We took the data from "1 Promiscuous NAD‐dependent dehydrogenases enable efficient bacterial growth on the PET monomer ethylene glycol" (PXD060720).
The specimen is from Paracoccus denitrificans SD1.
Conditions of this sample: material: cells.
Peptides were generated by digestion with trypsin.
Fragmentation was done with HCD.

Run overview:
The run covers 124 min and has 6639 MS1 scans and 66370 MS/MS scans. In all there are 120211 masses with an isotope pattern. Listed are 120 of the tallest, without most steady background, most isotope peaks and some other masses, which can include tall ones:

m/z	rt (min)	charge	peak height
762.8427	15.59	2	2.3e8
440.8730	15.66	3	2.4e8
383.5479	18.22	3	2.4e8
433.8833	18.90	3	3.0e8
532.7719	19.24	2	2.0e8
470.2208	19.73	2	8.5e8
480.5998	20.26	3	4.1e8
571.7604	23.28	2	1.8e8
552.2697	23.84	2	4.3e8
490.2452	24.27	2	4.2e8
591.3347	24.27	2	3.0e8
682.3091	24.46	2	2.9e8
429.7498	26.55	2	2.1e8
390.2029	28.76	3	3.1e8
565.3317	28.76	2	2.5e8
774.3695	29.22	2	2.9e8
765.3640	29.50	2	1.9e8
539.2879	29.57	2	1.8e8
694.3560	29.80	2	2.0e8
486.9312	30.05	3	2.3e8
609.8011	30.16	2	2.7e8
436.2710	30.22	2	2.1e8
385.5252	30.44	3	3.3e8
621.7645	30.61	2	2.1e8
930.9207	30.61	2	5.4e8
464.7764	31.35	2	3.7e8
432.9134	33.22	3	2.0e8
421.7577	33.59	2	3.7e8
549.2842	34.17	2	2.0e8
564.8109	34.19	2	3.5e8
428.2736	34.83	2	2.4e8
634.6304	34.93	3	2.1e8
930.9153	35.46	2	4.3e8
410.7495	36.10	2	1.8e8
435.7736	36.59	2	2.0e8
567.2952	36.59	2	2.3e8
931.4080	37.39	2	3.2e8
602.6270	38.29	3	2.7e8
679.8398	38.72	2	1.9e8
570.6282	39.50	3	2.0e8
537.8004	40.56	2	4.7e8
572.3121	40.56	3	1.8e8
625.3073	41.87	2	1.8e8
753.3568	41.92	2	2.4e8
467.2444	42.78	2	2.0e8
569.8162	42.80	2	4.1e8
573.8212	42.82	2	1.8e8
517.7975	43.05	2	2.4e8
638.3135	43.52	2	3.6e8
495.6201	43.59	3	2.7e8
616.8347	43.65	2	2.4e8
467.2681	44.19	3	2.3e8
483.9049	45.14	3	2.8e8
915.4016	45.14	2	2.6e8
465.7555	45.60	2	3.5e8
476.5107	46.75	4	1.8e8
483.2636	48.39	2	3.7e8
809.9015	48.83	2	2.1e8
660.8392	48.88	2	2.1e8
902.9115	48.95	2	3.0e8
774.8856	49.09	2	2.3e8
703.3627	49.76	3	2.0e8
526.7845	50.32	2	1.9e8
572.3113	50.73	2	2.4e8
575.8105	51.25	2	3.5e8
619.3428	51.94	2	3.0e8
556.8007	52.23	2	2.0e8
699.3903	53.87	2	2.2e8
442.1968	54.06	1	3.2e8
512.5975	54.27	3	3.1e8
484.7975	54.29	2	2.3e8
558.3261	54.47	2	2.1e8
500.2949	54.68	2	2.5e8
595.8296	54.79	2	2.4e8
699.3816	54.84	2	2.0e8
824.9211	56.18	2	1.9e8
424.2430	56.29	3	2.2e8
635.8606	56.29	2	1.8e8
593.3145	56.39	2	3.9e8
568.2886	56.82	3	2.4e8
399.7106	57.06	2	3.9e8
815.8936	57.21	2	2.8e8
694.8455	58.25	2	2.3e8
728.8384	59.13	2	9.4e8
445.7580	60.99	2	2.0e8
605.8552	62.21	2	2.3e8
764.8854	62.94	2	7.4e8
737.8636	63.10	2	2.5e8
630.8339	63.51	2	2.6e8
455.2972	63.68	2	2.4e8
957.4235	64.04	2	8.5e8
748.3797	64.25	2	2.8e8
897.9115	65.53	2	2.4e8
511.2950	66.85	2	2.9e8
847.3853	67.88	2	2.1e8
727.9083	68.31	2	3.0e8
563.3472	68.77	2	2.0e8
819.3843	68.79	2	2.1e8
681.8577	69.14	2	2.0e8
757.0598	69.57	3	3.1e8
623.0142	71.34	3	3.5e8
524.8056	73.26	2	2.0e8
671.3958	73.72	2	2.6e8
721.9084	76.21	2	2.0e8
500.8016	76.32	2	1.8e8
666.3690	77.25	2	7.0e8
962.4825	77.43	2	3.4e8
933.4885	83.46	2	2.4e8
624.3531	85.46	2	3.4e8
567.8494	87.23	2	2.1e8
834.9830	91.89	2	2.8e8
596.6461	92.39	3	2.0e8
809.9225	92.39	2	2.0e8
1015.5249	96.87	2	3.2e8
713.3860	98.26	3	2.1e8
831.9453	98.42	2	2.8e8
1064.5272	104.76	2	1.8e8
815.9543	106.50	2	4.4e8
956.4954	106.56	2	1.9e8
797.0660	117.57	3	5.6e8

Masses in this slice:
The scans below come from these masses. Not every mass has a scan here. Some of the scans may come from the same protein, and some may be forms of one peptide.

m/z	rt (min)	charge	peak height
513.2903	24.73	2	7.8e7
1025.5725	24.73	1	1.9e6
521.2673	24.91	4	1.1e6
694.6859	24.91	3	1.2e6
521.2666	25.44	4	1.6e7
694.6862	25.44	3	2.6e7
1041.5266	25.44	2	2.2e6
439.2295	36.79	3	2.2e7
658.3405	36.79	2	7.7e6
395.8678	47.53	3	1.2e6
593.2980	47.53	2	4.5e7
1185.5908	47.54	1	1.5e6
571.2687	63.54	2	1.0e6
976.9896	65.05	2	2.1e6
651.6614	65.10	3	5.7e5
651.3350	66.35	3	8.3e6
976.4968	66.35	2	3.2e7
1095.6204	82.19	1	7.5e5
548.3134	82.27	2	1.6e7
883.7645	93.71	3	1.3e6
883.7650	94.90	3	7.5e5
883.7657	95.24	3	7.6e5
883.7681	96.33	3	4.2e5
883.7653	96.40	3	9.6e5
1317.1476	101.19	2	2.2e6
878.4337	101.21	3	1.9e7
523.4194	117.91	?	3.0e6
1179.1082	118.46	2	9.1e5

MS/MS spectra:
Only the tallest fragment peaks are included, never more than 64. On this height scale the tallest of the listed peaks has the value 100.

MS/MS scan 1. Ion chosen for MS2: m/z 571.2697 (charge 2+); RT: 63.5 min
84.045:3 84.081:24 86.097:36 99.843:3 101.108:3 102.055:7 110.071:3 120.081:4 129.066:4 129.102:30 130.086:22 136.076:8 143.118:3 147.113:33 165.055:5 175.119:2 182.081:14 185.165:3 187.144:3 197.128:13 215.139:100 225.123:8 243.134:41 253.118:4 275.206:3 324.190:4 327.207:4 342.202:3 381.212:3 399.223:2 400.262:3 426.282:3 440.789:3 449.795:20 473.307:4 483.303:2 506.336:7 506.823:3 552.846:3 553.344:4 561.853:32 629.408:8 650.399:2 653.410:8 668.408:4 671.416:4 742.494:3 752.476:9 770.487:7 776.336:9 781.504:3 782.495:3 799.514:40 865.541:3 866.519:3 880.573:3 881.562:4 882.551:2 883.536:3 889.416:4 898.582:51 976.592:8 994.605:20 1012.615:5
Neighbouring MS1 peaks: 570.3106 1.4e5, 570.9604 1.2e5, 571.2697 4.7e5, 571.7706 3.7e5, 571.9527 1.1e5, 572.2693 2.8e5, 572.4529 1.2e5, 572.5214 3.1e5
Best hit: FHDTFGALAY
Posterior probability: 40%
Lower-ranked matches: anything else (confidence 60%)
Source protein: O-acetylhomoserine sulfhydrolase (Pden_1933, A1B3D2), if the peptide is right
Matched peaks:
ion	m/z
imm(L/I)	86.097
imm(H)	110.071
imm(F)	120.081
imm(Y)	136.076
y1	182.081
y2	253.118
b7	776.336
b8	889.416

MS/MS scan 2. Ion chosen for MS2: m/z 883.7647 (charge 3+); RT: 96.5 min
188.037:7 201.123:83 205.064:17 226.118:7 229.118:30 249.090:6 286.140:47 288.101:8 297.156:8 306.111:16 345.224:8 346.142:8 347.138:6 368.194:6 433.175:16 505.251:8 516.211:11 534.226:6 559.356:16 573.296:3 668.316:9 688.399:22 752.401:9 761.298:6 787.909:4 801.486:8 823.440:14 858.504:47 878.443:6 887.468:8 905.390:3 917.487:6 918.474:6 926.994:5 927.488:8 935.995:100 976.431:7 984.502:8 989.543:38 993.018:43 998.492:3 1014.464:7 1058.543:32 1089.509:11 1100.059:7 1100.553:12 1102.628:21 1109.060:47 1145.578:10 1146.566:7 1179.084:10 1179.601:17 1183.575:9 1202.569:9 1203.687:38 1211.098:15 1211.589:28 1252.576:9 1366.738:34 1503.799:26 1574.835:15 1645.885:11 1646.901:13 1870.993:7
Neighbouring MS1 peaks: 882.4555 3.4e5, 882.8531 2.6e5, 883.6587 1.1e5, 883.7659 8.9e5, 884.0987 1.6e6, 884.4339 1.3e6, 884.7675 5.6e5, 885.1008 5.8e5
Best hit: DLGM(+15.99)TMNPQAAHYTLMGIETLGLR
Posterior probability: 99%
Source protein: O-acetylhomoserine sulfhydrolase (Pden_1933, A1B3D2)
Matched peaks:
ion	m/z
a2	201.123
internal GM(+15.99)	205.064
internal PQ	226.118
b2	229.118
internal M(+15.99)T	249.090
b3	286.140
internal GM(+15.99)T-H2O	288.101
internal PQA	297.156
internal GM(+15.99)T	306.111
y3	345.224
internal TMN	347.138
internal PQAA	368.194
b4	433.175
internal PQAAH	505.251
b5-H2O	516.211
b5	534.226
y5	559.356
internal PQAAHY	668.316
y6	688.399
y13++	752.401
b7-H2O	761.298
y7	801.486
y15++	823.440
y8	858.504
y16++	887.468
y17-H2O++	926.994
y17-NH3++	927.488
y17++	935.995
y18-NH3++	984.502
y9	989.543
y18++	993.018
y19++	1058.543
y20-H2O++	1100.059
y20-NH3++	1100.553
y10	1102.628
y20++	1109.060
y22-CH4SO++	1179.084
y22-NH3++	1202.569
y11	1203.687
y22++	1211.098
y12	1366.738
y13	1503.799
y14	1574.835
y15	1645.885
y15 13C	1646.901
y17	1870.993

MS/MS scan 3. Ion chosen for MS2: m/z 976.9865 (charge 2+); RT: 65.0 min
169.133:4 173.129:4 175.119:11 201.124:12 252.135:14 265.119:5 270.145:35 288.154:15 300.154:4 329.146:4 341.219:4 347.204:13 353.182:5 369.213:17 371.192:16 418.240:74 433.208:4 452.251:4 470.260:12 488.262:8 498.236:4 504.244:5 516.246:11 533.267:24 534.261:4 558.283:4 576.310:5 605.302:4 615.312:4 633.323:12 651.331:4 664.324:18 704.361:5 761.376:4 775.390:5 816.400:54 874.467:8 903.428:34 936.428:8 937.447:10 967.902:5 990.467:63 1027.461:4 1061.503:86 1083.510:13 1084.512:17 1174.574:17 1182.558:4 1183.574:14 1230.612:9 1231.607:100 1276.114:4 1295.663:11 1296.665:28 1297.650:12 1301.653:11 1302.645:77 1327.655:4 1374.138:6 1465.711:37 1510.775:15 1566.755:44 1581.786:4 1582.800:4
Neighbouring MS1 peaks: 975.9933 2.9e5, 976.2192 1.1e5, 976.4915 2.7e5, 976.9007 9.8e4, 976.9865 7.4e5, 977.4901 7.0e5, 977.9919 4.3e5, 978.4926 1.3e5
Best hit: VTSVTYAGLASSPWN(+0.98)ATAR
Posterior probability: 99%
Source protein: O-acetylhomoserine sulfhydrolase (Pden_1933, A1B3D2)
Matched peaks:
ion	m/z
a2	173.129
y1	175.119
b2	201.124
internal TY	265.119
b3-H2O	270.145
b3	288.154
y3	347.204
b4-H2O	369.213
y4	418.240
b5-H2O	470.260
y5-NH3	516.246
y5	533.267
b6-H2O	633.323
b6	651.331
b7-H2O	704.361
b8-H2O	761.376
y7	816.400
b9-H2O	874.467
y8	903.428
y9	990.467
y10	1061.503
y11	1174.574
y12	1231.607
y13	1302.645
y14	1465.711
y15	1566.755

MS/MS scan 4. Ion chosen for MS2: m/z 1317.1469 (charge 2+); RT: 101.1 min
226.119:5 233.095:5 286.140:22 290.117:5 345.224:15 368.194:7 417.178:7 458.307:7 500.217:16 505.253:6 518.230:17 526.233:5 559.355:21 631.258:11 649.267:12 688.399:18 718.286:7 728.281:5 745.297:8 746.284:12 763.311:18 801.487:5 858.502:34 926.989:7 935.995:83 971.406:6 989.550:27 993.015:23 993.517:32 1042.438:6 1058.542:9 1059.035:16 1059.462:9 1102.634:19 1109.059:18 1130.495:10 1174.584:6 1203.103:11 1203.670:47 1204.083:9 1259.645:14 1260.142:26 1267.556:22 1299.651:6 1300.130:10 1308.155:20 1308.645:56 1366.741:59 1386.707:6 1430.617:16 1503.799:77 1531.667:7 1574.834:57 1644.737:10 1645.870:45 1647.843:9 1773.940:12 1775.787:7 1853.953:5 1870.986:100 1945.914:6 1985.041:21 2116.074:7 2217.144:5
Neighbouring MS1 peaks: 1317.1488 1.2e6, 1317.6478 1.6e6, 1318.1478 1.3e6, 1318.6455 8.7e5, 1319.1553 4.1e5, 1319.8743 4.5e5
Relative to scan 2, the neutral mass is about 15.99 Da lighter. The peaks in common include scan 2's y13, y14, y15, y17, y17++, y18++, y19++ and y20++. Shifted by that mass, divided by the ion's charge: scan 2's b4 to 417.178, b5 to 518.230, y22++ to 1203.103.
Best hit: DLGMTMNPQAAHYTLMGIETLGLR
Posterior probability: 99%
Source protein: O-acetylhomoserine sulfhydrolase (Pden_1933, A1B3D2)
Matched peaks:
ion	m/z
internal PQ	226.119
internal MT	233.095
b3	286.140
internal GMT	290.117
y3	345.224
internal PQAA	368.194
b4	417.178
y4	458.307
b5-H2O	500.217
internal PQAAH	505.253
b5	518.230
y5	559.355
b6-H2O	631.258
b6	649.267
y6	688.399
b7-H2O	745.297
b7-NH3	746.284
b7	763.311
y7	801.487
y8	858.502
y17-H2O++	926.989
y17++	935.995
b9-NH3	971.406
y9	989.550
y18++	993.015
y18++ 13C	993.517
b10-NH3	1042.438
y19++	1058.542
y19++ 13C	1059.035
b10	1059.462
y10	1102.634
y20++	1109.059
b11	1130.495
y21++	1174.584
y22++	1203.103
y11	1203.670
y23++	1259.645
y23++ 13C	1260.142
b12	1267.556
precursor-H2O++	1308.155
precursor-NH3++	1308.645
y12	1366.741
b13	1430.617
y13	1503.799
b14	1531.667
y14	1574.834
b15	1644.737
y15	1645.870
y16	1773.940
b16	1775.787
y17-NH3	1853.953
y17	1870.986
b18	1945.914
y18	1985.041
y19	2116.074
y20	2217.144

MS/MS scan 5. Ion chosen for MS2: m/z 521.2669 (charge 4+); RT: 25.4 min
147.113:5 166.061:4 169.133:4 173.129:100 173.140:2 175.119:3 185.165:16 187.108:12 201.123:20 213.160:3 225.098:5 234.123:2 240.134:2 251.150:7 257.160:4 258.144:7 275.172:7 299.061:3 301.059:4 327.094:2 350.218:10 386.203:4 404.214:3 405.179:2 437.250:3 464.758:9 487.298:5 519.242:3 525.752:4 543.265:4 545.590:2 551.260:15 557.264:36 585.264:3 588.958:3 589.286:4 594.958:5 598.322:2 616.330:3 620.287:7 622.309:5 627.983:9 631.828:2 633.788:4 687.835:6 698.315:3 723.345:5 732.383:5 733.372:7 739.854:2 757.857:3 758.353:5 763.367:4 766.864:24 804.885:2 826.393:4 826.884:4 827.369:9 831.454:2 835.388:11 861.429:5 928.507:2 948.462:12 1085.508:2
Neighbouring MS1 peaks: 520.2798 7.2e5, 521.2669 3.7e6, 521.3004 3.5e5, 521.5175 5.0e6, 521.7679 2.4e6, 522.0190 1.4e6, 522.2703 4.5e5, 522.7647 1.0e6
Best hit: SLVIHSASTTHSQLTDEQK
Posterior probability: 99%
Source protein: O-acetylhomoserine sulfhydrolase (Pden_1933, A1B3D2)
Matched peaks:
ion	m/z
y1	147.113
a2	173.129
internal LV-CO	185.165
b2	201.123
internal LV	213.160
internal HS	225.098
internal IH	251.150
y2-H2O	257.160
y2-NH3	258.144
y2	275.172
internal VIH	350.218
y3-H2O	386.203
y3	404.214
internal VIHS	437.250
y4	519.242
y9++	543.265
y15+++	557.264
y16+++	594.958
y5	620.287
y17+++	627.983
y12++	687.835
y13++	723.345
y6	733.372
y14-H2O++	757.857
y14-NH3++	758.353
y14++	766.864
y15-H2O++	826.393
y15-NH3++	826.884
y15++	835.388
y7	861.429
y8	948.462

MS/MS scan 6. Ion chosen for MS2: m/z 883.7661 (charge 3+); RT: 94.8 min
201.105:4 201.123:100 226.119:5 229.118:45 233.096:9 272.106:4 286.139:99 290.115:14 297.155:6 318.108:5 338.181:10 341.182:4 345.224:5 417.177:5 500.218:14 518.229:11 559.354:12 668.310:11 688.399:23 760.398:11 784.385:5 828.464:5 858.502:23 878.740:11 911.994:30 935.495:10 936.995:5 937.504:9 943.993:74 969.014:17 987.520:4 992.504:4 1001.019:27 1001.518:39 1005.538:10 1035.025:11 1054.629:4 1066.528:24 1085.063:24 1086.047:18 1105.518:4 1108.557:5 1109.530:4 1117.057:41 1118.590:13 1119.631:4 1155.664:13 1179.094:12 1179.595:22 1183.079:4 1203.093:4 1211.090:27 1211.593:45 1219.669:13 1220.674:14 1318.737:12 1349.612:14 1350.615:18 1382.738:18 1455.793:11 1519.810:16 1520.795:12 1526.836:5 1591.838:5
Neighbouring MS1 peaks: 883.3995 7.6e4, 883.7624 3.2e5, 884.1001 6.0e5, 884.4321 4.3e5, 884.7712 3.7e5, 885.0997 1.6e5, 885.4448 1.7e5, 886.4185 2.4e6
The same precursor as scan 2, but 2 min earlier. A modification may sit on another residue here, which would move the fragments between the two sites. Recurring here: scan 2's b2, b3, y3, y5, y6, y8 and y22++.
Best hit: DLGMTMNPQAAHYTLM(+15.99)GIETLGLR
Posterior probability: 99%
Source protein: O-acetylhomoserine sulfhydrolase (Pden_1933, A1B3D2)
Matched peaks:
ion	m/z
a2	201.123
internal PQ	226.119
b2	229.118
internal MT	233.096
internal GMT-H2O	272.106
b3	286.139
internal GMT	290.115
internal PQA	297.155
y3	345.224
b4	417.177
b5-H2O	500.218
b5	518.229
y5	559.354
internal PQAAHY	668.310
y6	688.399
y13++	760.398
y8	858.502
y17-CH4SO++	911.994
y17++	943.993
y18-CH4SO++	969.014
y9-H2O	987.520
y18-NH3++	992.504
y18++	1001.019
y18++ 13C	1001.518
y9	1005.538
y10-CH4SO	1054.629
y19++	1066.528
y20-CH4SO++	1085.063
y20++	1117.057
y22-CH4SO++	1179.094
y22-CH4SO++ 13C	1179.595
y22++	1211.090
y22++ 13C	1211.593
y11	1219.669
y11 13C	1220.674
y12-CH4SO	1318.737
y12	1382.738
y13-CH4SO	1455.793
y14-CH4SO	1526.836

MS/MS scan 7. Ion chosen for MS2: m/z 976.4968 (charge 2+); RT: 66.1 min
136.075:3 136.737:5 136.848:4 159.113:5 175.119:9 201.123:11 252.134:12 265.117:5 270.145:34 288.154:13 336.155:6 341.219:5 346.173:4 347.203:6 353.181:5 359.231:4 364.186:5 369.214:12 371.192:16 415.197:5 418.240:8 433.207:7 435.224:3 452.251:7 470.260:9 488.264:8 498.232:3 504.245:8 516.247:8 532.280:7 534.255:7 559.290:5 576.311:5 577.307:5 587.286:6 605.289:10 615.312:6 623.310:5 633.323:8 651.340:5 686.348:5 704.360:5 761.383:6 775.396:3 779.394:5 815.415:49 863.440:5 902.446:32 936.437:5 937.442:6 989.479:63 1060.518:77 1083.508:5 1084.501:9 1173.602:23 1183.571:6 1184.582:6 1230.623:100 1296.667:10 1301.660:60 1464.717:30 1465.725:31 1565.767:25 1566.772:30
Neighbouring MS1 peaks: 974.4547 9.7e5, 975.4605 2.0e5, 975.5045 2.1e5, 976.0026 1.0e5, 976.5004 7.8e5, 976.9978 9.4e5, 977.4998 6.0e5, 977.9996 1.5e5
Relative to scan 3, this peptide measures about 0.98 Da lighter. Shared peaks include that scan's b2, b3, b6, y1, y3 and y4. Shifted by that mass: that scan's y5 to 532.280, y7 to 815.415, y8 to 902.446, y9 to 989.479, y10 to 1060.518.
Best hit: VTSVTYAGLASSPWNATAR
Posterior probability: 99%
Source protein: O-acetylhomoserine sulfhydrolase (Pden_1933, A1B3D2)
Matched peaks:
ion	m/z
imm(Y)	136.075
y1	175.119
b2	201.123
internal TY	265.117
b3-H2O	270.145
b3	288.154
internal TYA	336.155
internal VTY-H2O	346.173
y3	347.203
internal VTY	364.186
b4-H2O	369.214
y4	418.240
internal VTYA	435.224
b5-H2O	470.260
y5	532.280
b6-H2O	633.323
b6	651.340
b7-H2O	704.360
b8-H2O	761.383
b8	779.394
y7	815.415
y8	902.446
y9	989.479
y10	1060.518
y11	1173.602
y12	1230.623
y13	1301.660
y14	1464.717
y14 13C	1465.725
y15	1565.767
y15 13C	1566.772
Probable second peptide in the scan: IEGAANVLVFSGTDSASGVR (2+), giving b4 371.192, y6 576.311, y10 936.437, y11 1083.508

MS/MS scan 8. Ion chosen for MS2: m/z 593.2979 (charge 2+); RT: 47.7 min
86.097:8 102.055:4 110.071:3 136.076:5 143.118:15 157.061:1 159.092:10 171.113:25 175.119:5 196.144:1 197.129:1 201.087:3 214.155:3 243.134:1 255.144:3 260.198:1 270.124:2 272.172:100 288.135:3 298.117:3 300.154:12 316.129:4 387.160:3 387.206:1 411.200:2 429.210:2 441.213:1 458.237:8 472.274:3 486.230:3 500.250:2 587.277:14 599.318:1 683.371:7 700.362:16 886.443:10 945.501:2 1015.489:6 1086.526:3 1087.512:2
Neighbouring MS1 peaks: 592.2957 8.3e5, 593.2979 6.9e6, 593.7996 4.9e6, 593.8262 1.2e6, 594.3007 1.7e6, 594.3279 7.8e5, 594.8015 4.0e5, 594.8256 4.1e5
Best hit: VAEWLEADPR
Posterior probability: 99%
Source protein: O-acetylhomoserine sulfhydrolase (Pden_1933, A1B3D2)
Matched peaks:
ion	m/z
imm(L/I)	86.097
imm(E)	102.055
a2	143.118
imm(W)	159.092
b2	171.113
y1	175.119
internal AE	201.087
internal LE	243.134
y2-NH3	255.144
y2	272.172
internal EW-CO	288.135
internal EW-H2O	298.117
b3	300.154
internal EW	316.129
internal EWL-H2O	411.200
internal EWL	429.210
y4-NH3	441.213
y4	458.237
b4	486.230
internal AEWL	500.250
y5	587.277
b5	599.318
y6	700.362
y7	886.443
y8	1015.489
y9	1086.526

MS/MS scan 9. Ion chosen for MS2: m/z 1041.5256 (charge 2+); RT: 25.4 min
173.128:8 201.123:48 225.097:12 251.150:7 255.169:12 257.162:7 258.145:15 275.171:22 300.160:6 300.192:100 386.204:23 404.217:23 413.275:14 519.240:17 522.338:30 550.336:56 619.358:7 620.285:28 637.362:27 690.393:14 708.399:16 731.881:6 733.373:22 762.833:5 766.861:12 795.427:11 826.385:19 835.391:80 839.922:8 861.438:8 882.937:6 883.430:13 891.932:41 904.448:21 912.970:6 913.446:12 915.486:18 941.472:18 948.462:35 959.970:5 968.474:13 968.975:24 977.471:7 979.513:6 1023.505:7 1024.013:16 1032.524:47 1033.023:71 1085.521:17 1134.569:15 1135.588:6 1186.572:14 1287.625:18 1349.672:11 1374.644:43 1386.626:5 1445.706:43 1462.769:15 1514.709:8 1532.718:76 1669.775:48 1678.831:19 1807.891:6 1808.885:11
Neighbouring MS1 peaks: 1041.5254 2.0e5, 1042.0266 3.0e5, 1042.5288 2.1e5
Same neutral mass as scan 5, at another charge and at about the same time. Shared peaks include scan 5's y3, y4, y5, y6, y7, y8, y14++ and y15++.
Best hit: SLVIHSASTTHSQLTDEQK
Posterior probability: 99%
Source protein: O-acetylhomoserine sulfhydrolase (Pden_1933, A1B3D2)
Matched peaks:
ion	m/z
a2	173.128
b2	201.123
internal HS	225.097
internal IH	251.150
y2-H2O	257.162
y2-NH3	258.145
y2	275.171
b3	300.192
y3-H2O	386.204
y3	404.217
b4	413.275
y4	519.240
a5	522.338
b5	550.336
b6-H2O	619.358
y5	620.285
b6	637.362
b7-H2O	690.393
b7	708.399
b14++	731.881
y6	733.373
y14++	766.861
b8	795.427
y15-H2O++	826.385
y15++	835.391
b16++	839.922
y7	861.438
y16-H2O++	882.937
y16-NH3++	883.430
y16++	891.932
b17++	904.448
y17++	941.472
y8	948.462
b18-NH3++	959.970
b18++	968.474
b18++ 13C	968.975
b10-H2O	979.513
precursor-H2O++	1032.524
precursor-NH3++	1033.023
y9	1085.521
b11	1134.569
y10	1186.572
y11	1287.625
b13	1349.672
y12	1374.644
y13	1445.706
b14	1462.769
y14-H2O	1514.709
y14	1532.718
y15	1669.775
b16	1678.831
b17	1807.891
b17 13C	1808.885

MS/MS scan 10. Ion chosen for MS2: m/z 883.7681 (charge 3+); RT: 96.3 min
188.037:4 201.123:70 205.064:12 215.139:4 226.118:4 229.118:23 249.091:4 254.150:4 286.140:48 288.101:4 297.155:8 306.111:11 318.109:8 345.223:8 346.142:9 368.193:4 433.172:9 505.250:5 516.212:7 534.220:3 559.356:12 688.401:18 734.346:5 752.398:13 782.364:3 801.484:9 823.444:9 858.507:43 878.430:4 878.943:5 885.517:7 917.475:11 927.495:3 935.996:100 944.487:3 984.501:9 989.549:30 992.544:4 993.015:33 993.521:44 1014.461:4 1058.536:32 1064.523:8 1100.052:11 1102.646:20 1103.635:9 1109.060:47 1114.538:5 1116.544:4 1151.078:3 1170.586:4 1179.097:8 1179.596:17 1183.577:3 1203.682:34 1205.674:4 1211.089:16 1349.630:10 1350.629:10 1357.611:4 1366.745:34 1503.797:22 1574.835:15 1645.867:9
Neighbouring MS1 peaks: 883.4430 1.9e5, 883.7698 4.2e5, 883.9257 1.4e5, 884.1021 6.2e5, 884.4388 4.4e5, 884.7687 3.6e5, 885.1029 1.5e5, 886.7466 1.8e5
Same precursor as scan 6, but 2 min later. A modification may sit on another residue here, which would move the fragments between the two sites. Recurring here: that scan's b2, b3, y3, y5, y6, y8 and y22++.
Best hit: DLGM(+15.99)TMNPQAAHYTLMGIETLGLR
Posterior probability: 99%
Source protein: O-acetylhomoserine sulfhydrolase (Pden_1933, A1B3D2)
Matched peaks:
ion	m/z
a2	201.123
internal GM(+15.99)	205.064
internal TL	215.139
internal PQ	226.118
b2	229.118
internal M(+15.99)T	249.091
b3	286.140
internal GM(+15.99)T-H2O	288.101
internal PQA	297.155
internal GM(+15.99)T	306.111
y3	345.223
internal PQAA	368.193
b4	433.172
internal PQAAH	505.250
b5-H2O	516.212
b5	534.220
y5	559.356
y6	688.401
y13++	752.398
y7	801.484
y15++	823.444
y8	858.507
y16-NH3++	878.943
y17-NH3++	927.495
y17++	935.996
y18-NH3++	984.501
y9	989.549
y18++	993.015
y18++ 13C	993.521
y19++	1058.536
y20-H2O++	1100.052
y10	1102.646
y20++	1109.060
y22-CH4SO++	1179.097
y22-CH4SO++ 13C	1179.596
y11	1203.682
y22++	1211.089
y12	1366.745
y13	1503.797
y14	1574.835
y15	1645.867

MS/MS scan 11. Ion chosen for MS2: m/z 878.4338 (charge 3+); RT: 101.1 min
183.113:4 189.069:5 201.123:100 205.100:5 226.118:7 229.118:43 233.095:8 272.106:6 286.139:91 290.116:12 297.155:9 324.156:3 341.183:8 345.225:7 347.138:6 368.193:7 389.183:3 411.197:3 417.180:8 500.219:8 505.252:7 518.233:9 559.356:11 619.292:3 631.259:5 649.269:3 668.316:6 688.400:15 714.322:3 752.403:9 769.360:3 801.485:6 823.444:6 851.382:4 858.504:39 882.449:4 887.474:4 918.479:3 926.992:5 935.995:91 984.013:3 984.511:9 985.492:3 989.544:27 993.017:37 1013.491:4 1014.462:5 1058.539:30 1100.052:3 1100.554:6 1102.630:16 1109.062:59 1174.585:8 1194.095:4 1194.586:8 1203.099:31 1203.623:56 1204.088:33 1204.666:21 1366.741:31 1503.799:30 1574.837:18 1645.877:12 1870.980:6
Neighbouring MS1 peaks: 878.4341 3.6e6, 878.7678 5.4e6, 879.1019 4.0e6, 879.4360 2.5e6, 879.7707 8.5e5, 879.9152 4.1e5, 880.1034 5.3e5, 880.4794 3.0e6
Same neutral mass as scan 4, in a different charge state and at about the same time. Recurring here: scan 4's y15, y17, y17++, y18++, y19++, y20++, y21++ and y22++.
Best hit: DLGMTMNPQAAHYTLMGIETLGLR
Posterior probability: 99%
Source protein: O-acetylhomoserine sulfhydrolase (Pden_1933, A1B3D2)
Matched peaks:
ion	m/z
internal GM	189.069
a2	201.123
internal MT-CO	205.100
internal PQ	226.118
b2	229.118
internal MT	233.095
internal GMT-H2O	272.106
b3	286.139
internal GMT	290.116
internal PQA	297.155
y3	345.225
internal TMN	347.138
internal PQAA	368.193
a4	389.183
internal NPQA	411.197
b4	417.180
b5-H2O	500.219
internal PQAAH	505.252
b5	518.233
y5	559.356
b6-H2O	631.259
b6	649.269
internal PQAAHY	668.316
y6	688.400
y13++	752.403
y7	801.485
y15++	823.444
y8	858.504
y16++	887.474
y17-H2O++	926.992
y17++	935.995
y18-H2O++	984.013
y18-NH3++	984.511
y9	989.544
y18++	993.017
y19++	1058.539
y20-H2O++	1100.052
y20-NH3++	1100.554
y10	1102.630
y20++	1109.062
y21++	1174.585
y22-H2O++	1194.095
y22-NH3++	1194.586
y22++	1203.099
y12	1366.741
y13	1503.799
y14	1574.837
y15	1645.877
y17	1870.980

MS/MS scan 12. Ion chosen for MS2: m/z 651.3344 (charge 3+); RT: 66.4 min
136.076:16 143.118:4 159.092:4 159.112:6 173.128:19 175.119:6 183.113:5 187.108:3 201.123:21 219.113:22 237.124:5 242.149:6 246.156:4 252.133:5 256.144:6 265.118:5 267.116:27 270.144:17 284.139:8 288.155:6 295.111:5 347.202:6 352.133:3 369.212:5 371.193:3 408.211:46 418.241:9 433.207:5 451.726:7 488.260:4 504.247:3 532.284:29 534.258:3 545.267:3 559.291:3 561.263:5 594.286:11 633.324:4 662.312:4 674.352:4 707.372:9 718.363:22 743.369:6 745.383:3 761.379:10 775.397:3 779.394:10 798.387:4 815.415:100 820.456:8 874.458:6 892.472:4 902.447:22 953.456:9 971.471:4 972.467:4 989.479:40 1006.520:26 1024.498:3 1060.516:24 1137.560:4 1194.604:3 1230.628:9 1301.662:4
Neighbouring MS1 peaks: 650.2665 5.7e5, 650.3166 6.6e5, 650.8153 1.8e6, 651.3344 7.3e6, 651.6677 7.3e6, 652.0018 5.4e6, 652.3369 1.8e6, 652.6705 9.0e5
Same neutral mass as scan 7, at another charge and at about the same time. The peaks in common include scan 7's y4, y5, y7, y8, y9, y10, y12 and y13.
Best hit: VTSVTYAGLASSPWNATAR
Posterior probability: 99%
Source protein: O-acetylhomoserine sulfhydrolase (Pden_1933, A1B3D2)
Matched peaks:
ion	m/z
imm(Y)	136.076
imm(W)	159.092
internal SV-CO	159.112
a2	173.128
y1	175.119
b2-H2O	183.113
internal SV	187.108
b2	201.123
internal TY-CO	237.124
internal AGL	242.149
y2	246.156
internal PW-CO	256.144
internal TY	265.118
b3-H2O	270.144
internal PW	284.139
b3	288.155
y3	347.202
b4-H2O	369.212
y7++	408.211
y4	418.241
y8++	451.726
y5	532.284
b6-H2O	633.324
y6	718.363
b8-H2O	761.379
b8	779.394
y7-NH3	798.387
y7	815.415
b9-H2O	874.458
b9	892.472
y8	902.447
y9-H2O	971.471
y9-H2O 13C	972.467
y9	989.479
y10	1060.516
y12	1230.628
y13	1301.662

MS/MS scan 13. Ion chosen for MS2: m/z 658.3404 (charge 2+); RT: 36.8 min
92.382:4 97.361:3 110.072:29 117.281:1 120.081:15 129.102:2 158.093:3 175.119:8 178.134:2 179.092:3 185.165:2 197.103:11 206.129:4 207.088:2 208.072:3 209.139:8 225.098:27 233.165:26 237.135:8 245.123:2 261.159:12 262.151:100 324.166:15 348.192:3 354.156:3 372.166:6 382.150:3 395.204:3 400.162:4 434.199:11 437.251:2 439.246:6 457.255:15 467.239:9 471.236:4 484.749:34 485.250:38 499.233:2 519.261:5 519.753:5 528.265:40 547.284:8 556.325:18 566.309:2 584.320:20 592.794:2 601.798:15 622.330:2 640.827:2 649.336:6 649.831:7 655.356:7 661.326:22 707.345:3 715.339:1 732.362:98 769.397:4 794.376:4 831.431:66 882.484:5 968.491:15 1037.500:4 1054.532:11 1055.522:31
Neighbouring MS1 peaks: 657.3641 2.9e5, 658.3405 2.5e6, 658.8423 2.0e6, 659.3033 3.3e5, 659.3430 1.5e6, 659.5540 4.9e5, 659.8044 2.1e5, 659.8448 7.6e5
Best hit: LFSHVANLGDSR
Posterior probability: 99%
Source protein: O-acetylhomoserine sulfhydrolase (Pden_1933, A1B3D2)
Matched peaks:
ion	m/z
imm(H)	110.072
imm(F)	120.081
y1-NH3	158.093
y1	175.119
internal SH-CO	197.103
internal SH-H2O	207.088
internal HV-CO	209.139
internal SH	225.098
a2	233.165
internal HV	237.135
y2-NH3	245.123
b2	261.159
y2	262.151
internal SHV	324.166
b3	348.192
internal FSH-H2O	354.156
internal FSH	372.166
internal SHVA	395.204
y4	434.199
a4	457.255
b4-H2O	467.239
internal FSHV	471.236
y9++	484.749
b4	485.250
b10-NH3++	519.261
y10-NH3++	519.753
y10++	528.265
y5	547.284
a5	556.325
b5-H2O	566.309
b5	584.320
y11-H2O++	592.794
y11++	601.798
precursor-H2O++	649.336
precursor-NH3++	649.831
b6	655.356
y6	661.326
y7-NH3	715.339
y7	732.362
b7	769.397
y8	831.431
b8	882.484
y9	968.491
b10-NH3	1037.500
b10	1054.532
y10	1055.522

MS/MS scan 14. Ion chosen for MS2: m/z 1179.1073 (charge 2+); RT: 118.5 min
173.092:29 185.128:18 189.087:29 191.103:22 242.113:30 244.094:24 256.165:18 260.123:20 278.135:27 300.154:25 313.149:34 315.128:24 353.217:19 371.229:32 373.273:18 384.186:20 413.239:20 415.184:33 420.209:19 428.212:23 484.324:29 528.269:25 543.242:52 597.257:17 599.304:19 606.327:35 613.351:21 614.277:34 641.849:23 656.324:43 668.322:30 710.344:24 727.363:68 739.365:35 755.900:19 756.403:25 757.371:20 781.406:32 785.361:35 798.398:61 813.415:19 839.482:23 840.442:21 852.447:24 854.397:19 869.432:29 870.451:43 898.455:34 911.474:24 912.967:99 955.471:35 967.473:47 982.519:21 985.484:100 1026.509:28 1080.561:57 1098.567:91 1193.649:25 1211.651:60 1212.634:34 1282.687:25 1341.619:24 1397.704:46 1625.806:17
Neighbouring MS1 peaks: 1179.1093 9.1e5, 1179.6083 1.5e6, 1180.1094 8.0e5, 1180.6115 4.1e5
Best hit: LSIGIEDAADIIADLDQALAASTA
Posterior probability: 99%
Source protein: O-acetylhomoserine sulfhydrolase (Pden_1933, A1B3D2)
Matched peaks:
ion	m/z
y2-H2O	173.092
y2	191.103
internal ALA	256.165
y3-H2O	260.123
y3	278.135
internal GIE	300.154
internal DQA	315.128
b4-H2O	353.217
b4	371.229
internal IGIE	413.239
internal GIED	415.184
y5	420.209
internal LDQA	428.212
b6	613.351
b8-H2O	781.406
b9-H2O	852.447
b9	870.451
b10-H2O	967.473
b10	985.484
b11-H2O	1080.561
b11	1098.567
b12-H2O	1193.649
b12	1211.651
b13	1282.687
b14	1397.704

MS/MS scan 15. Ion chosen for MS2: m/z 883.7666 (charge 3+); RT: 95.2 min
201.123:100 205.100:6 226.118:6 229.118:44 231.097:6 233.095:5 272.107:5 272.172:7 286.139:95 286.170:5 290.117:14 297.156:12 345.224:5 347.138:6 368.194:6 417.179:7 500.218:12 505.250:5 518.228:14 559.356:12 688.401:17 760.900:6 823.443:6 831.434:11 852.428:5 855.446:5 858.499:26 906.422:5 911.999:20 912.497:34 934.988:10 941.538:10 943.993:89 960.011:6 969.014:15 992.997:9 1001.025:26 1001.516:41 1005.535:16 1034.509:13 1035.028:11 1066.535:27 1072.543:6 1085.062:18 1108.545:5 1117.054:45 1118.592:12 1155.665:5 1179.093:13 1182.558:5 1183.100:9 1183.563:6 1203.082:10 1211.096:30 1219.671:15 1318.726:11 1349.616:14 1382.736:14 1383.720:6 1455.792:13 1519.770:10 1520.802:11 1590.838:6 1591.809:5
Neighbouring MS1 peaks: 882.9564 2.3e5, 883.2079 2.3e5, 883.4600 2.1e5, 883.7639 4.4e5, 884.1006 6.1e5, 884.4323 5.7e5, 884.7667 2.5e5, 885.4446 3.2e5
The same precursor as scan 6 and at about the same time. The peaks in common include scan 6's y9, y11, y12, y17++, y18++, y19++, y20++ and y22++.
Best hit: DLGMTMNPQAAHYTLM(+15.99)GIETLGLR
Posterior probability: 99%
Source protein: O-acetylhomoserine sulfhydrolase (Pden_1933, A1B3D2)
Matched peaks:
ion	m/z
a2	201.123
internal MT-CO	205.100
internal PQ	226.118
b2	229.118
internal ET	231.097
internal MT	233.095
internal GMT-H2O	272.107
b3	286.139
internal GMT	290.117
internal PQA	297.156
y3	345.224
internal TMN	347.138
internal PQAA	368.194
b4	417.179
b5-H2O	500.218
internal PQAAH	505.250
b5	518.228
y5	559.356
y6	688.401
y15++	831.434
y8	858.499
y17-CH4SO++	911.999
y17-CH4SO++ 13C	912.497
y17-H2O++	934.988
y9-CH4SO	941.538
y17++	943.993
y18-CH4SO++	969.014
y18++	1001.025
y9	1005.535
y19++	1066.535
y20-CH4SO++	1085.062
y20-NH3++	1108.545
y20++	1117.054
y11-CH4SO	1155.665
y22-CH4SO++	1179.093
y22++	1211.096
y11	1219.671
y12	1382.736
y13-CH4SO	1455.792
y13	1519.770
y14	1590.838

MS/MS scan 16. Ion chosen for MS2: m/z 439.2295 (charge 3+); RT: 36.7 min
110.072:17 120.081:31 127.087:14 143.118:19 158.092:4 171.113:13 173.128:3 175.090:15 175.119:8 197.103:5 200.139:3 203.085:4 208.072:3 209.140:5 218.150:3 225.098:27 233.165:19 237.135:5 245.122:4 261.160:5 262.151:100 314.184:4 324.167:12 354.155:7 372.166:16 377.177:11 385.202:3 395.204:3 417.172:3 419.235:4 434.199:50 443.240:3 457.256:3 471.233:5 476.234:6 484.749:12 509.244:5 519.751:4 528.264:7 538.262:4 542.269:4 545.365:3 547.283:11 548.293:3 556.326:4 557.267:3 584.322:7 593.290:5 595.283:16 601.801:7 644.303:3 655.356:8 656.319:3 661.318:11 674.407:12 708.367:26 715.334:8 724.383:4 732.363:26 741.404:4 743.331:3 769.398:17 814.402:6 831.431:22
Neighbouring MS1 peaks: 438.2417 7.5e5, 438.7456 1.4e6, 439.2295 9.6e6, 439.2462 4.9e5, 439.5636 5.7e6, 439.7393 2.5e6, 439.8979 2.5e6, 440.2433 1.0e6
The same neutral mass as scan 13, in a different charge state and at about the same time. The peaks in common include scan 13's y2, y4, y5, y7, y8, y9++, y10++ and y11++.
Best hit: LFSHVANLGDSR
Posterior probability: 99%
Source protein: O-acetylhomoserine sulfhydrolase (Pden_1933, A1B3D2)
Matched peaks:
ion	m/z
imm(H)	110.072
imm(F)	120.081
internal VA-CO	143.118
y1-NH3	158.092
internal VA	171.113
y1	175.119
internal SH-CO	197.103
internal HV-CO	209.140
internal SH	225.098
a2	233.165
internal HV	237.135
y2-NH3	245.122
b2	261.160
y2	262.151
internal SHV	324.167
internal FSH-H2O	354.155
internal FSH	372.166
y3	377.177
b7++	385.202
internal SHVA	395.204
y4-NH3	417.172
y4	434.199
internal FSHV	471.233
y9-NH3++	476.234
y9++	484.749
y10-NH3++	519.751
y10++	528.264
y5	547.283
a5	556.326
b5	584.322
y11-NH3++	593.290
y11++	601.801
y6-NH3	644.303
b6	655.356
y7-NH3	715.334
y7	732.363
a7	741.404
b7	769.398
y8-NH3	814.402
y8	831.431

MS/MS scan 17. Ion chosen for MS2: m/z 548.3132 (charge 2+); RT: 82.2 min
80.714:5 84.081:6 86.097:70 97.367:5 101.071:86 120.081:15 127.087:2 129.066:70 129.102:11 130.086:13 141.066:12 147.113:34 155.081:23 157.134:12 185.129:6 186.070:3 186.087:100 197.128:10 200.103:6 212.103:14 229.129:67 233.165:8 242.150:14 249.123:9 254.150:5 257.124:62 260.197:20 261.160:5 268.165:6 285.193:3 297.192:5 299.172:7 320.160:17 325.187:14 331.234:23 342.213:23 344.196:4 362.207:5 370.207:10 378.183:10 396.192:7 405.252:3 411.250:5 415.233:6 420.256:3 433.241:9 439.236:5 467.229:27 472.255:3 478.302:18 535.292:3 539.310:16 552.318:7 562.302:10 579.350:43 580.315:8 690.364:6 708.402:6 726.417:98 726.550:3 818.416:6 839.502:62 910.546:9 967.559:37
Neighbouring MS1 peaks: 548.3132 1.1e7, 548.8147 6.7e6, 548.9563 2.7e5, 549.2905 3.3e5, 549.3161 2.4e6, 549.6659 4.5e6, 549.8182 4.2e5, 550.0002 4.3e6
Best hit: GAGALFTFAIK
Posterior probability: 99%
Source protein: O-acetylhomoserine sulfhydrolase (Pden_1933, A1B3D2)
Matched peaks:
ion	m/z
imm(K-NH3)	84.081
imm(L/I)	86.097
a2	101.071
imm(F)	120.081
b2	129.066
y1-H2O	129.102
y1-NH3	130.086
y1	147.113
internal AL-CO	157.134
internal AL	185.129
b3	186.087
internal AGA	200.103
a4	229.129
internal LF-CO	233.165
internal GAL	242.150
internal FT	249.123
b4	257.124
y2	260.197
internal LF	261.160
internal TFA	320.160
y3	331.234
a5	342.213
internal LFT-H2O	344.196
internal LFT	362.207
b5	370.207
internal FTF-H2O	378.183
internal FTF	396.192
y7-H2O++	411.250
y7++	420.256
internal ALFT	433.241
internal FTFA	467.229
y4	478.302
precursor-H2O++	539.310
y5	579.350
y6-H2O	708.402
y6	726.417
b9-H2O	818.416
y7	839.502
y8	910.546
y9	967.559

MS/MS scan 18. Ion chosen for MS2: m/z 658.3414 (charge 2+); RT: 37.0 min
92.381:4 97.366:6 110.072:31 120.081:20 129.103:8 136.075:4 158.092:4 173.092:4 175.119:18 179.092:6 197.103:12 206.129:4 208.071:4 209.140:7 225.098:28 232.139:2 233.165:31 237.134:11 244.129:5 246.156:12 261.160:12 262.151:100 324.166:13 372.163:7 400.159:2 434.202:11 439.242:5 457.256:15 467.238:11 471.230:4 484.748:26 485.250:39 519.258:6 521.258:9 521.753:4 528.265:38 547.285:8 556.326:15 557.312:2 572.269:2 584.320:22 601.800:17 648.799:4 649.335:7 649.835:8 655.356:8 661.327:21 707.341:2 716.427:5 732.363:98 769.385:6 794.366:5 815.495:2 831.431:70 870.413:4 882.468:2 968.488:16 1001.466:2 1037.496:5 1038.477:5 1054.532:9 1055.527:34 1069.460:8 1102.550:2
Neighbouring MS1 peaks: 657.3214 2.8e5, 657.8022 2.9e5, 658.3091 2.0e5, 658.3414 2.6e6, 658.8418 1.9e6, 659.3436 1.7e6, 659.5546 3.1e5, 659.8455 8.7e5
The same neutral mass as scan 16, at another charge and at about the same time. Recurring here: scan 16's y2, y4, y5, y7, y8, y9++, y10++ and y11++.
Best hit: LFSHVANLGDSR
Posterior probability: 99%
Source protein: O-acetylhomoserine sulfhydrolase (Pden_1933, A1B3D2)
Matched peaks:
ion	m/z
imm(H)	110.072
imm(F)	120.081
y1-NH3	158.092
y1	175.119
internal SH-CO	197.103
internal HV-CO	209.140
internal SH	225.098
a2	233.165
internal HV	237.134
b2	261.160
y2	262.151
internal SHV	324.166
y4	434.202
a4	457.256
b4-H2O	467.238
y9++	484.748
b4	485.250
b10-NH3++	519.258
y10++	528.265
y5	547.285
a5	556.326
b5	584.320
y11++	601.800
precursor-H2O++	649.335
precursor-NH3++	649.835
b6	655.356
y6	661.327
y7	732.363
y8	831.431
y9	968.488
b10-NH3	1037.496
b10	1054.532
y10	1055.527

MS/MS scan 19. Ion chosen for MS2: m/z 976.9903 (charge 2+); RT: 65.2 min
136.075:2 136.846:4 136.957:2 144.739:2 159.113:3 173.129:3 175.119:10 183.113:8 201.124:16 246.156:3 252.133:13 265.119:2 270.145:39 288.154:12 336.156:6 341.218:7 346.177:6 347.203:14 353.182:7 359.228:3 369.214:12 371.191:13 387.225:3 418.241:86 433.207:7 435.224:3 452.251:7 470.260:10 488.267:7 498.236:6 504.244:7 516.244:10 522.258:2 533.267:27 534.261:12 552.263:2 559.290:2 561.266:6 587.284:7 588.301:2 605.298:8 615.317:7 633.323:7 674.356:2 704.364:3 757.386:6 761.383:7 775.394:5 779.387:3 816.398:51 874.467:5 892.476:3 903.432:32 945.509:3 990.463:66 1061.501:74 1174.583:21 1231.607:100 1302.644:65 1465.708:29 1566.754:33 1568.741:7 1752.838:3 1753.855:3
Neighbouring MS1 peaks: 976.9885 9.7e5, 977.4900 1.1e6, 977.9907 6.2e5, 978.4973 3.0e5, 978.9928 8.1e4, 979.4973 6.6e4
The same precursor as scan 3 and at about the same time. Recurring here: scan 3's y8, y9, y10, y11, y12, y13, y14 and y15.
Best hit: VTSVTYAGLASSPWN(+0.98)ATAR
Posterior probability: 99%
Source protein: O-acetylhomoserine sulfhydrolase (Pden_1933, A1B3D2)
Matched peaks:
ion	m/z
imm(Y)	136.075
a2	173.129
y1	175.119
b2-H2O	183.113
b2	201.124
y2	246.156
internal TY	265.119
b3-H2O	270.145
b3	288.154
internal TYA	336.156
y3	347.203
a4	359.228
b4-H2O	369.214
b4	387.225
y4	418.241
internal VTYA	435.224
b5-H2O	470.260
b5	488.267
y5-NH3	516.244
y5	533.267
b6-H2O	633.323
b7-H2O	704.364
b8-H2O	761.383
b8	779.387
y7	816.398
b9-H2O	874.467
b9	892.476
y8	903.432
b10-H2O	945.509
y9	990.463
y10	1061.501
y11	1174.583
y12	1231.607
y13	1302.644
y14	1465.708
y15	1566.754
y17	1752.838
y17 13C	1753.855

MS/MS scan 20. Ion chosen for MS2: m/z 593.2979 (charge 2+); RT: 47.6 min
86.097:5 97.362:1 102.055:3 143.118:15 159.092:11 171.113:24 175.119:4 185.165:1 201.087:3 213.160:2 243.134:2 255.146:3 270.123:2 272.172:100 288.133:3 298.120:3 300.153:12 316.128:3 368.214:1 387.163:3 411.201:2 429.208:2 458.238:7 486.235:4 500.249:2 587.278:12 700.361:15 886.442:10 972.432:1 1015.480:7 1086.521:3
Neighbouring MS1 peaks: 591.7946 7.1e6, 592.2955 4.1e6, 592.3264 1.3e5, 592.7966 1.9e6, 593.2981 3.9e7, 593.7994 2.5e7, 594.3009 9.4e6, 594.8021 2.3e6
The same precursor as scan 8 and at about the same time. The peaks in common include that scan's y1, y2, y4, y5, y6, y7, y8 and y9.
Best hit: VAEWLEADPR
Posterior probability: 99%
Source protein: O-acetylhomoserine sulfhydrolase (Pden_1933, A1B3D2)
Matched peaks:
ion	m/z
imm(L/I)	86.097
imm(E)	102.055
a2	143.118
imm(W)	159.092
b2	171.113
y1	175.119
internal AE	201.087
internal LE	243.134
y2-NH3	255.146
y2	272.172
internal EW-CO	288.133
internal EW-H2O	298.120
b3	300.153
internal EW	316.128
internal AEW	387.163
y4	458.238
b4	486.235
internal AEWL	500.249
y5	587.278
y6	700.361
y7	886.442
y8	1015.480
y9	1086.521

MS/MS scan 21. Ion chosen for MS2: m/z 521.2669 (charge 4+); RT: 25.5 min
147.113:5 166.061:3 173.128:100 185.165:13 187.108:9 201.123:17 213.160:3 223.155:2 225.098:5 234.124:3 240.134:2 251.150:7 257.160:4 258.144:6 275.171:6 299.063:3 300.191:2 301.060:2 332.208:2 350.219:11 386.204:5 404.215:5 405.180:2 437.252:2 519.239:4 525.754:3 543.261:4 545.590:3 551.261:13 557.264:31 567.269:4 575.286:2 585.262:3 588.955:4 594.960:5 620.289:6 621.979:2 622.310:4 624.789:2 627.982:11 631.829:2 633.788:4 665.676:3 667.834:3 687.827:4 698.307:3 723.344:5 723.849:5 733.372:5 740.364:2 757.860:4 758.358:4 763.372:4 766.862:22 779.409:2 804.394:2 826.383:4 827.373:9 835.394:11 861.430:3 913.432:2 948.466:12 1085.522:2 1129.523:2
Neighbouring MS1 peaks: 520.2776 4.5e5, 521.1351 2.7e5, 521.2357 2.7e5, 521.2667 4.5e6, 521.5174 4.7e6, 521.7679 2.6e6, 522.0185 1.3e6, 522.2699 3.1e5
Same precursor as scan 5 and at about the same time. The peaks in common include that scan's y9++, y12++, y13++, y14++, y15++, y15+++, y16+++ and y17+++.
Best hit: SLVIHSASTTHSQLTDEQK
Posterior probability: 99%
Source protein: O-acetylhomoserine sulfhydrolase (Pden_1933, A1B3D2)
Matched peaks:
ion	m/z
y1	147.113
a2	173.128
internal LV-CO	185.165
b2	201.123
internal LV	213.160
internal IH-CO	223.155
internal HS	225.098
internal IH	251.150
y2-H2O	257.160
y2-NH3	258.144
y2	275.171
b3	300.191
internal VIH	350.219
y3-H2O	386.204
y3	404.215
internal VIHS	437.252
y4	519.239
y9++	543.261
y15+++	557.264
y16+++	594.960
y5	620.289
y17+++	627.982
y18+++	665.676
y12++	687.827
y13++	723.344
y13++ 13C	723.849
y6	733.372
y14-H2O++	757.860
y14-H2O++ 13C	758.358
y14++	766.862
y15-H2O++	826.383
y15++	835.394
y7	861.430
y8	948.466
y9	1085.522

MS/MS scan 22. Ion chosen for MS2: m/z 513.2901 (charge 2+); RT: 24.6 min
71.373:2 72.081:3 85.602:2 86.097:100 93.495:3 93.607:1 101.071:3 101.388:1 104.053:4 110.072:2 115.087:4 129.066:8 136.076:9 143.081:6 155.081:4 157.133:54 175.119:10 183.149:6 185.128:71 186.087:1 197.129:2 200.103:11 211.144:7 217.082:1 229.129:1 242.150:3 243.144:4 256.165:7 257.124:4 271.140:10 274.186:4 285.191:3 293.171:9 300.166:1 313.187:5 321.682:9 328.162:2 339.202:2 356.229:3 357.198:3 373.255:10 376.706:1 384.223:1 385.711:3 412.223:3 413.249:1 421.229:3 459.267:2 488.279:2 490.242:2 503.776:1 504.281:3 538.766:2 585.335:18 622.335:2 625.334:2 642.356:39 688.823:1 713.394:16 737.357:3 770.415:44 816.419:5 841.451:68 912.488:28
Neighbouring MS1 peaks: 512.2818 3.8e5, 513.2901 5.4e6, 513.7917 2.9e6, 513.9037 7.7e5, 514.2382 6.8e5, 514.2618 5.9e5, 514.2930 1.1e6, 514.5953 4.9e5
Best hit: IAAGAGPDVVR
Posterior probability: 99%
Source protein: O-acetylhomoserine sulfhydrolase (Pden_1933, A1B3D2)
Matched peaks:
ion	m/z
imm(V)	72.081
imm(L/I)	86.097
internal AG-CO	101.071
internal AA-CO	115.087
internal AG	129.066
internal AA	143.081
internal GP	155.081
a2	157.133
y1	175.119
b2	185.128
internal GAG	186.087
internal AAG	200.103
b3	256.165
internal AGAG	257.124
internal AAGA	271.140
y2	274.186
a4	285.191
y5++	293.171
b4	313.187
y6++	321.682
y3-NH3	356.229
y7++	357.198
y3	373.255
y8-H2O++	376.706
b5	384.223
y8++	385.711
y9-H2O++	412.223
y9++	421.229
y4	488.279
precursor-H2O++	504.281
y5	585.335
y6-NH3	625.334
y6	642.356
y7	713.394
y8	770.415
y9	841.451
y10	912.488

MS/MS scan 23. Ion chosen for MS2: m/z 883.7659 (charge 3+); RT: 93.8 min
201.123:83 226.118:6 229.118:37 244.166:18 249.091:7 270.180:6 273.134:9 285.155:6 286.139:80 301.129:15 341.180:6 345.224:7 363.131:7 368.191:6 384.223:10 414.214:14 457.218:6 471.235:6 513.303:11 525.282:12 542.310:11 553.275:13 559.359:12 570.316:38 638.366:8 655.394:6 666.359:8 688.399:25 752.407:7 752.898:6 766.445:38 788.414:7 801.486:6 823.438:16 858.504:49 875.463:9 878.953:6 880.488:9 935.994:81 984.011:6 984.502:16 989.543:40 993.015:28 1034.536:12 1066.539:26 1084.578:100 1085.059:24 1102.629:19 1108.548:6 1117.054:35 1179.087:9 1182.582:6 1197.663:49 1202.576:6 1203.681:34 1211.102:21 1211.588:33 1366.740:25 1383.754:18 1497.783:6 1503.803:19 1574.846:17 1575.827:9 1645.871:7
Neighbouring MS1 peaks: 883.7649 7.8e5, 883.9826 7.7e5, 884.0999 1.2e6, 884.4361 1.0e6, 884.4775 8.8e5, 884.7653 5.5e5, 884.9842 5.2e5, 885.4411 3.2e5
The same precursor as scan 6. A modification may sit on another residue here, which would move the fragments between the two sites. Shared peaks include scan 6's b3, y3, y5, y6, y8, y19++, y20++ and y22++.
Best hit: DLGMTM(+15.99)NPQAAHYTLMGIETLGLR
Posterior probability: 99%
Source protein: O-acetylhomoserine sulfhydrolase (Pden_1933, A1B3D2)
Matched peaks:
ion	m/z
a2	201.123
internal PQ	226.118
b2	229.118
internal TM(+15.99)	249.091
internal HY-CO	273.134
b3	286.139
internal HY	301.129
y3	345.224
internal TM(+15.99)N	363.131
internal PQAA	368.191
y5	559.359
y6	688.399
y13++	752.407
y7	801.486
y15++	823.438
y8	858.504
y16-NH3++	878.953
y17++	935.994
y18-H2O++	984.011
y18-NH3++	984.502
y9	989.543
y18++	993.015
y19-CH4SO++	1034.536
y19++	1066.539
y20-CH4SO++	1085.059
y10	1102.629
y20-NH3++	1108.548
y20++	1117.054
y22-CH4SO++	1179.087
y21++	1182.582
y22-NH3++	1202.576
y11	1203.681
y22++	1211.102
y12	1366.740
y13	1503.803
y14	1574.846
y15	1645.871
Probable second peptide in the scan: VGINWIFGNPVGPTAPK (2+), giving y2 244.166, b3 270.180, b4 384.223, y5 513.303, y8 766.445, y9 880.488, y11 1084.578, y12 1197.663, y14 1497.783

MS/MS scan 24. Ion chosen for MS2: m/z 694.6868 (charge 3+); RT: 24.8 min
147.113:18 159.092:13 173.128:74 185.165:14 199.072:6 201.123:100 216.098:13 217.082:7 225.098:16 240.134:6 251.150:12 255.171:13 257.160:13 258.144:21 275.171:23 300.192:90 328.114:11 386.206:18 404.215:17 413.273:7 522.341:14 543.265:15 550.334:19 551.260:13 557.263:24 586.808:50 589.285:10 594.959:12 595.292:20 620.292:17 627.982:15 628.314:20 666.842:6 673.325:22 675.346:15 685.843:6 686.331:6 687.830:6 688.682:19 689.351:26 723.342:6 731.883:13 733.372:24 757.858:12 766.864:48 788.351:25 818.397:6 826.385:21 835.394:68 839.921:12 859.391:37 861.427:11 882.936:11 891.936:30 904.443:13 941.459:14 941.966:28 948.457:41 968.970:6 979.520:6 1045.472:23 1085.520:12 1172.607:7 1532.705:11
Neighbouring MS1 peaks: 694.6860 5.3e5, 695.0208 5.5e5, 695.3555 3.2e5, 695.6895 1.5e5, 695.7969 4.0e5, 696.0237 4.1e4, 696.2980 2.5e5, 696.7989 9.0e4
Same neutral mass as scan 5, in a different charge state. Recurring here: scan 5's y8, y9++, y12++, y13++, y14++, y15++, y16+++ and y17+++.
Best hit: SLVIHSASTTHSQLTDEQK
Posterior probability: 99%
Source protein: O-acetylhomoserine sulfhydrolase (Pden_1933, A1B3D2)
Matched peaks:
ion	m/z
y1	147.113
a2	173.128
internal TD-H2O	199.072
b2	201.123
internal SQ	216.098
internal TD	217.082
internal HS	225.098
internal IH	251.150
y2-H2O	257.160
y2-NH3	258.144
y2	275.171
b3	300.192
y3-H2O	386.206
y3	404.215
b4	413.273
a5	522.341
y9++	543.265
b5	550.334
y16+++	594.959
y16+++ 13C	595.292
y5	620.292
y17+++	627.982
y17+++ 13C	628.314
b13++	675.346
y12++	687.830
precursor-H2O+++	688.682
y13++	723.342
b14++	731.883
y6	733.372
y14-H2O++	757.858
y14++	766.864
y15-H2O++	826.385
y15++	835.394
b16++	839.921
y7	861.427
y16-H2O++	882.936
y16++	891.936
b17++	904.443
y17++	941.459
y17++ 13C	941.966
y8	948.457
b10-H2O	979.520
y9	1085.520
y14	1532.705

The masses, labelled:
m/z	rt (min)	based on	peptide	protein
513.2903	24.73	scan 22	IAAGAGPDVVR	O-acetylhomoserine sulfhydrolase (A1B3D2)
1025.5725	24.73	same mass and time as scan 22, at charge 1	IAAGAGPDVVR	O-acetylhomoserine sulfhydrolase (A1B3D2)
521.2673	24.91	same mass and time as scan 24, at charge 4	SLVIHSASTTHSQLTDEQK	O-acetylhomoserine sulfhydrolase (A1B3D2)
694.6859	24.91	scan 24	SLVIHSASTTHSQLTDEQK	O-acetylhomoserine sulfhydrolase (A1B3D2)
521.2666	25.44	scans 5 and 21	SLVIHSASTTHSQLTDEQK	O-acetylhomoserine sulfhydrolase (A1B3D2)
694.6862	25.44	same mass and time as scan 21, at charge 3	SLVIHSASTTHSQLTDEQK	O-acetylhomoserine sulfhydrolase (A1B3D2)
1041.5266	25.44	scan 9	SLVIHSASTTHSQLTDEQK	O-acetylhomoserine sulfhydrolase (A1B3D2)
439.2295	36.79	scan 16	LFSHVANLGDSR	O-acetylhomoserine sulfhydrolase (A1B3D2)
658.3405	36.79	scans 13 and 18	LFSHVANLGDSR	O-acetylhomoserine sulfhydrolase (A1B3D2)
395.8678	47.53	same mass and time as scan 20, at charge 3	VAEWLEADPR	O-acetylhomoserine sulfhydrolase (A1B3D2)
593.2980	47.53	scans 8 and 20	VAEWLEADPR	O-acetylhomoserine sulfhydrolase (A1B3D2)
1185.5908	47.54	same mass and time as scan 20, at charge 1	VAEWLEADPR	O-acetylhomoserine sulfhydrolase (A1B3D2)
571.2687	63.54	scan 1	FHDTFGALAY (only a guess)	O-acetylhomoserine sulfhydrolase (A1B3D2), if the peptide is right
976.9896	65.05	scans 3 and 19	VTSVTYAGLASSPWN(+0.98)ATAR	O-acetylhomoserine sulfhydrolase (A1B3D2)
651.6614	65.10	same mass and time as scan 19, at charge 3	VTSVTYAGLASSPWN(+0.98)ATAR	O-acetylhomoserine sulfhydrolase (A1B3D2)
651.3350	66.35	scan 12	VTSVTYAGLASSPWNATAR	O-acetylhomoserine sulfhydrolase (A1B3D2)
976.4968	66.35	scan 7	VTSVTYAGLASSPWNATAR	O-acetylhomoserine sulfhydrolase (A1B3D2)
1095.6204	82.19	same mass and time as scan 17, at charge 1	GAGALFTFAIK	O-acetylhomoserine sulfhydrolase (A1B3D2)
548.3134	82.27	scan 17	GAGALFTFAIK	O-acetylhomoserine sulfhydrolase (A1B3D2)
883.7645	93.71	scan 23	DLGMTM(+15.99)NPQAAHYTLMGIETLGLR	O-acetylhomoserine sulfhydrolase (A1B3D2)
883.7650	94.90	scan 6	DLGMTMNPQAAHYTLM(+15.99)GIETLGLR	O-acetylhomoserine sulfhydrolase (A1B3D2)
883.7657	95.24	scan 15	DLGMTMNPQAAHYTLM(+15.99)GIETLGLR	O-acetylhomoserine sulfhydrolase (A1B3D2)
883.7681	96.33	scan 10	DLGM(+15.99)TMNPQAAHYTLMGIETLGLR	O-acetylhomoserine sulfhydrolase (A1B3D2)
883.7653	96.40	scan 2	DLGM(+15.99)TMNPQAAHYTLMGIETLGLR	O-acetylhomoserine sulfhydrolase (A1B3D2)
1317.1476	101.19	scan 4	DLGMTMNPQAAHYTLMGIETLGLR	O-acetylhomoserine sulfhydrolase (A1B3D2)
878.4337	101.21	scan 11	DLGMTMNPQAAHYTLMGIETLGLR	O-acetylhomoserine sulfhydrolase (A1B3D2)
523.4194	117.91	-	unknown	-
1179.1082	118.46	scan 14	LSIGIEDAADIIADLDQALAASTA	O-acetylhomoserine sulfhydrolase (A1B3D2)

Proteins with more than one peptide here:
- Scans 2, 3, 4, 5, 6, 7, 8, 9, 10, 11, 12, 13, 14, 15, 16, 17, 18, 19, 20, 21, 22, 23 and 24: 8 peptides of O-acetylhomoserine sulfhydrolase (Pden_1933, A1B3D2). These scans cover residues 270-293, 304-332, 338-348 and 363-428 of its 428 residues. Scan 1 may belong here too.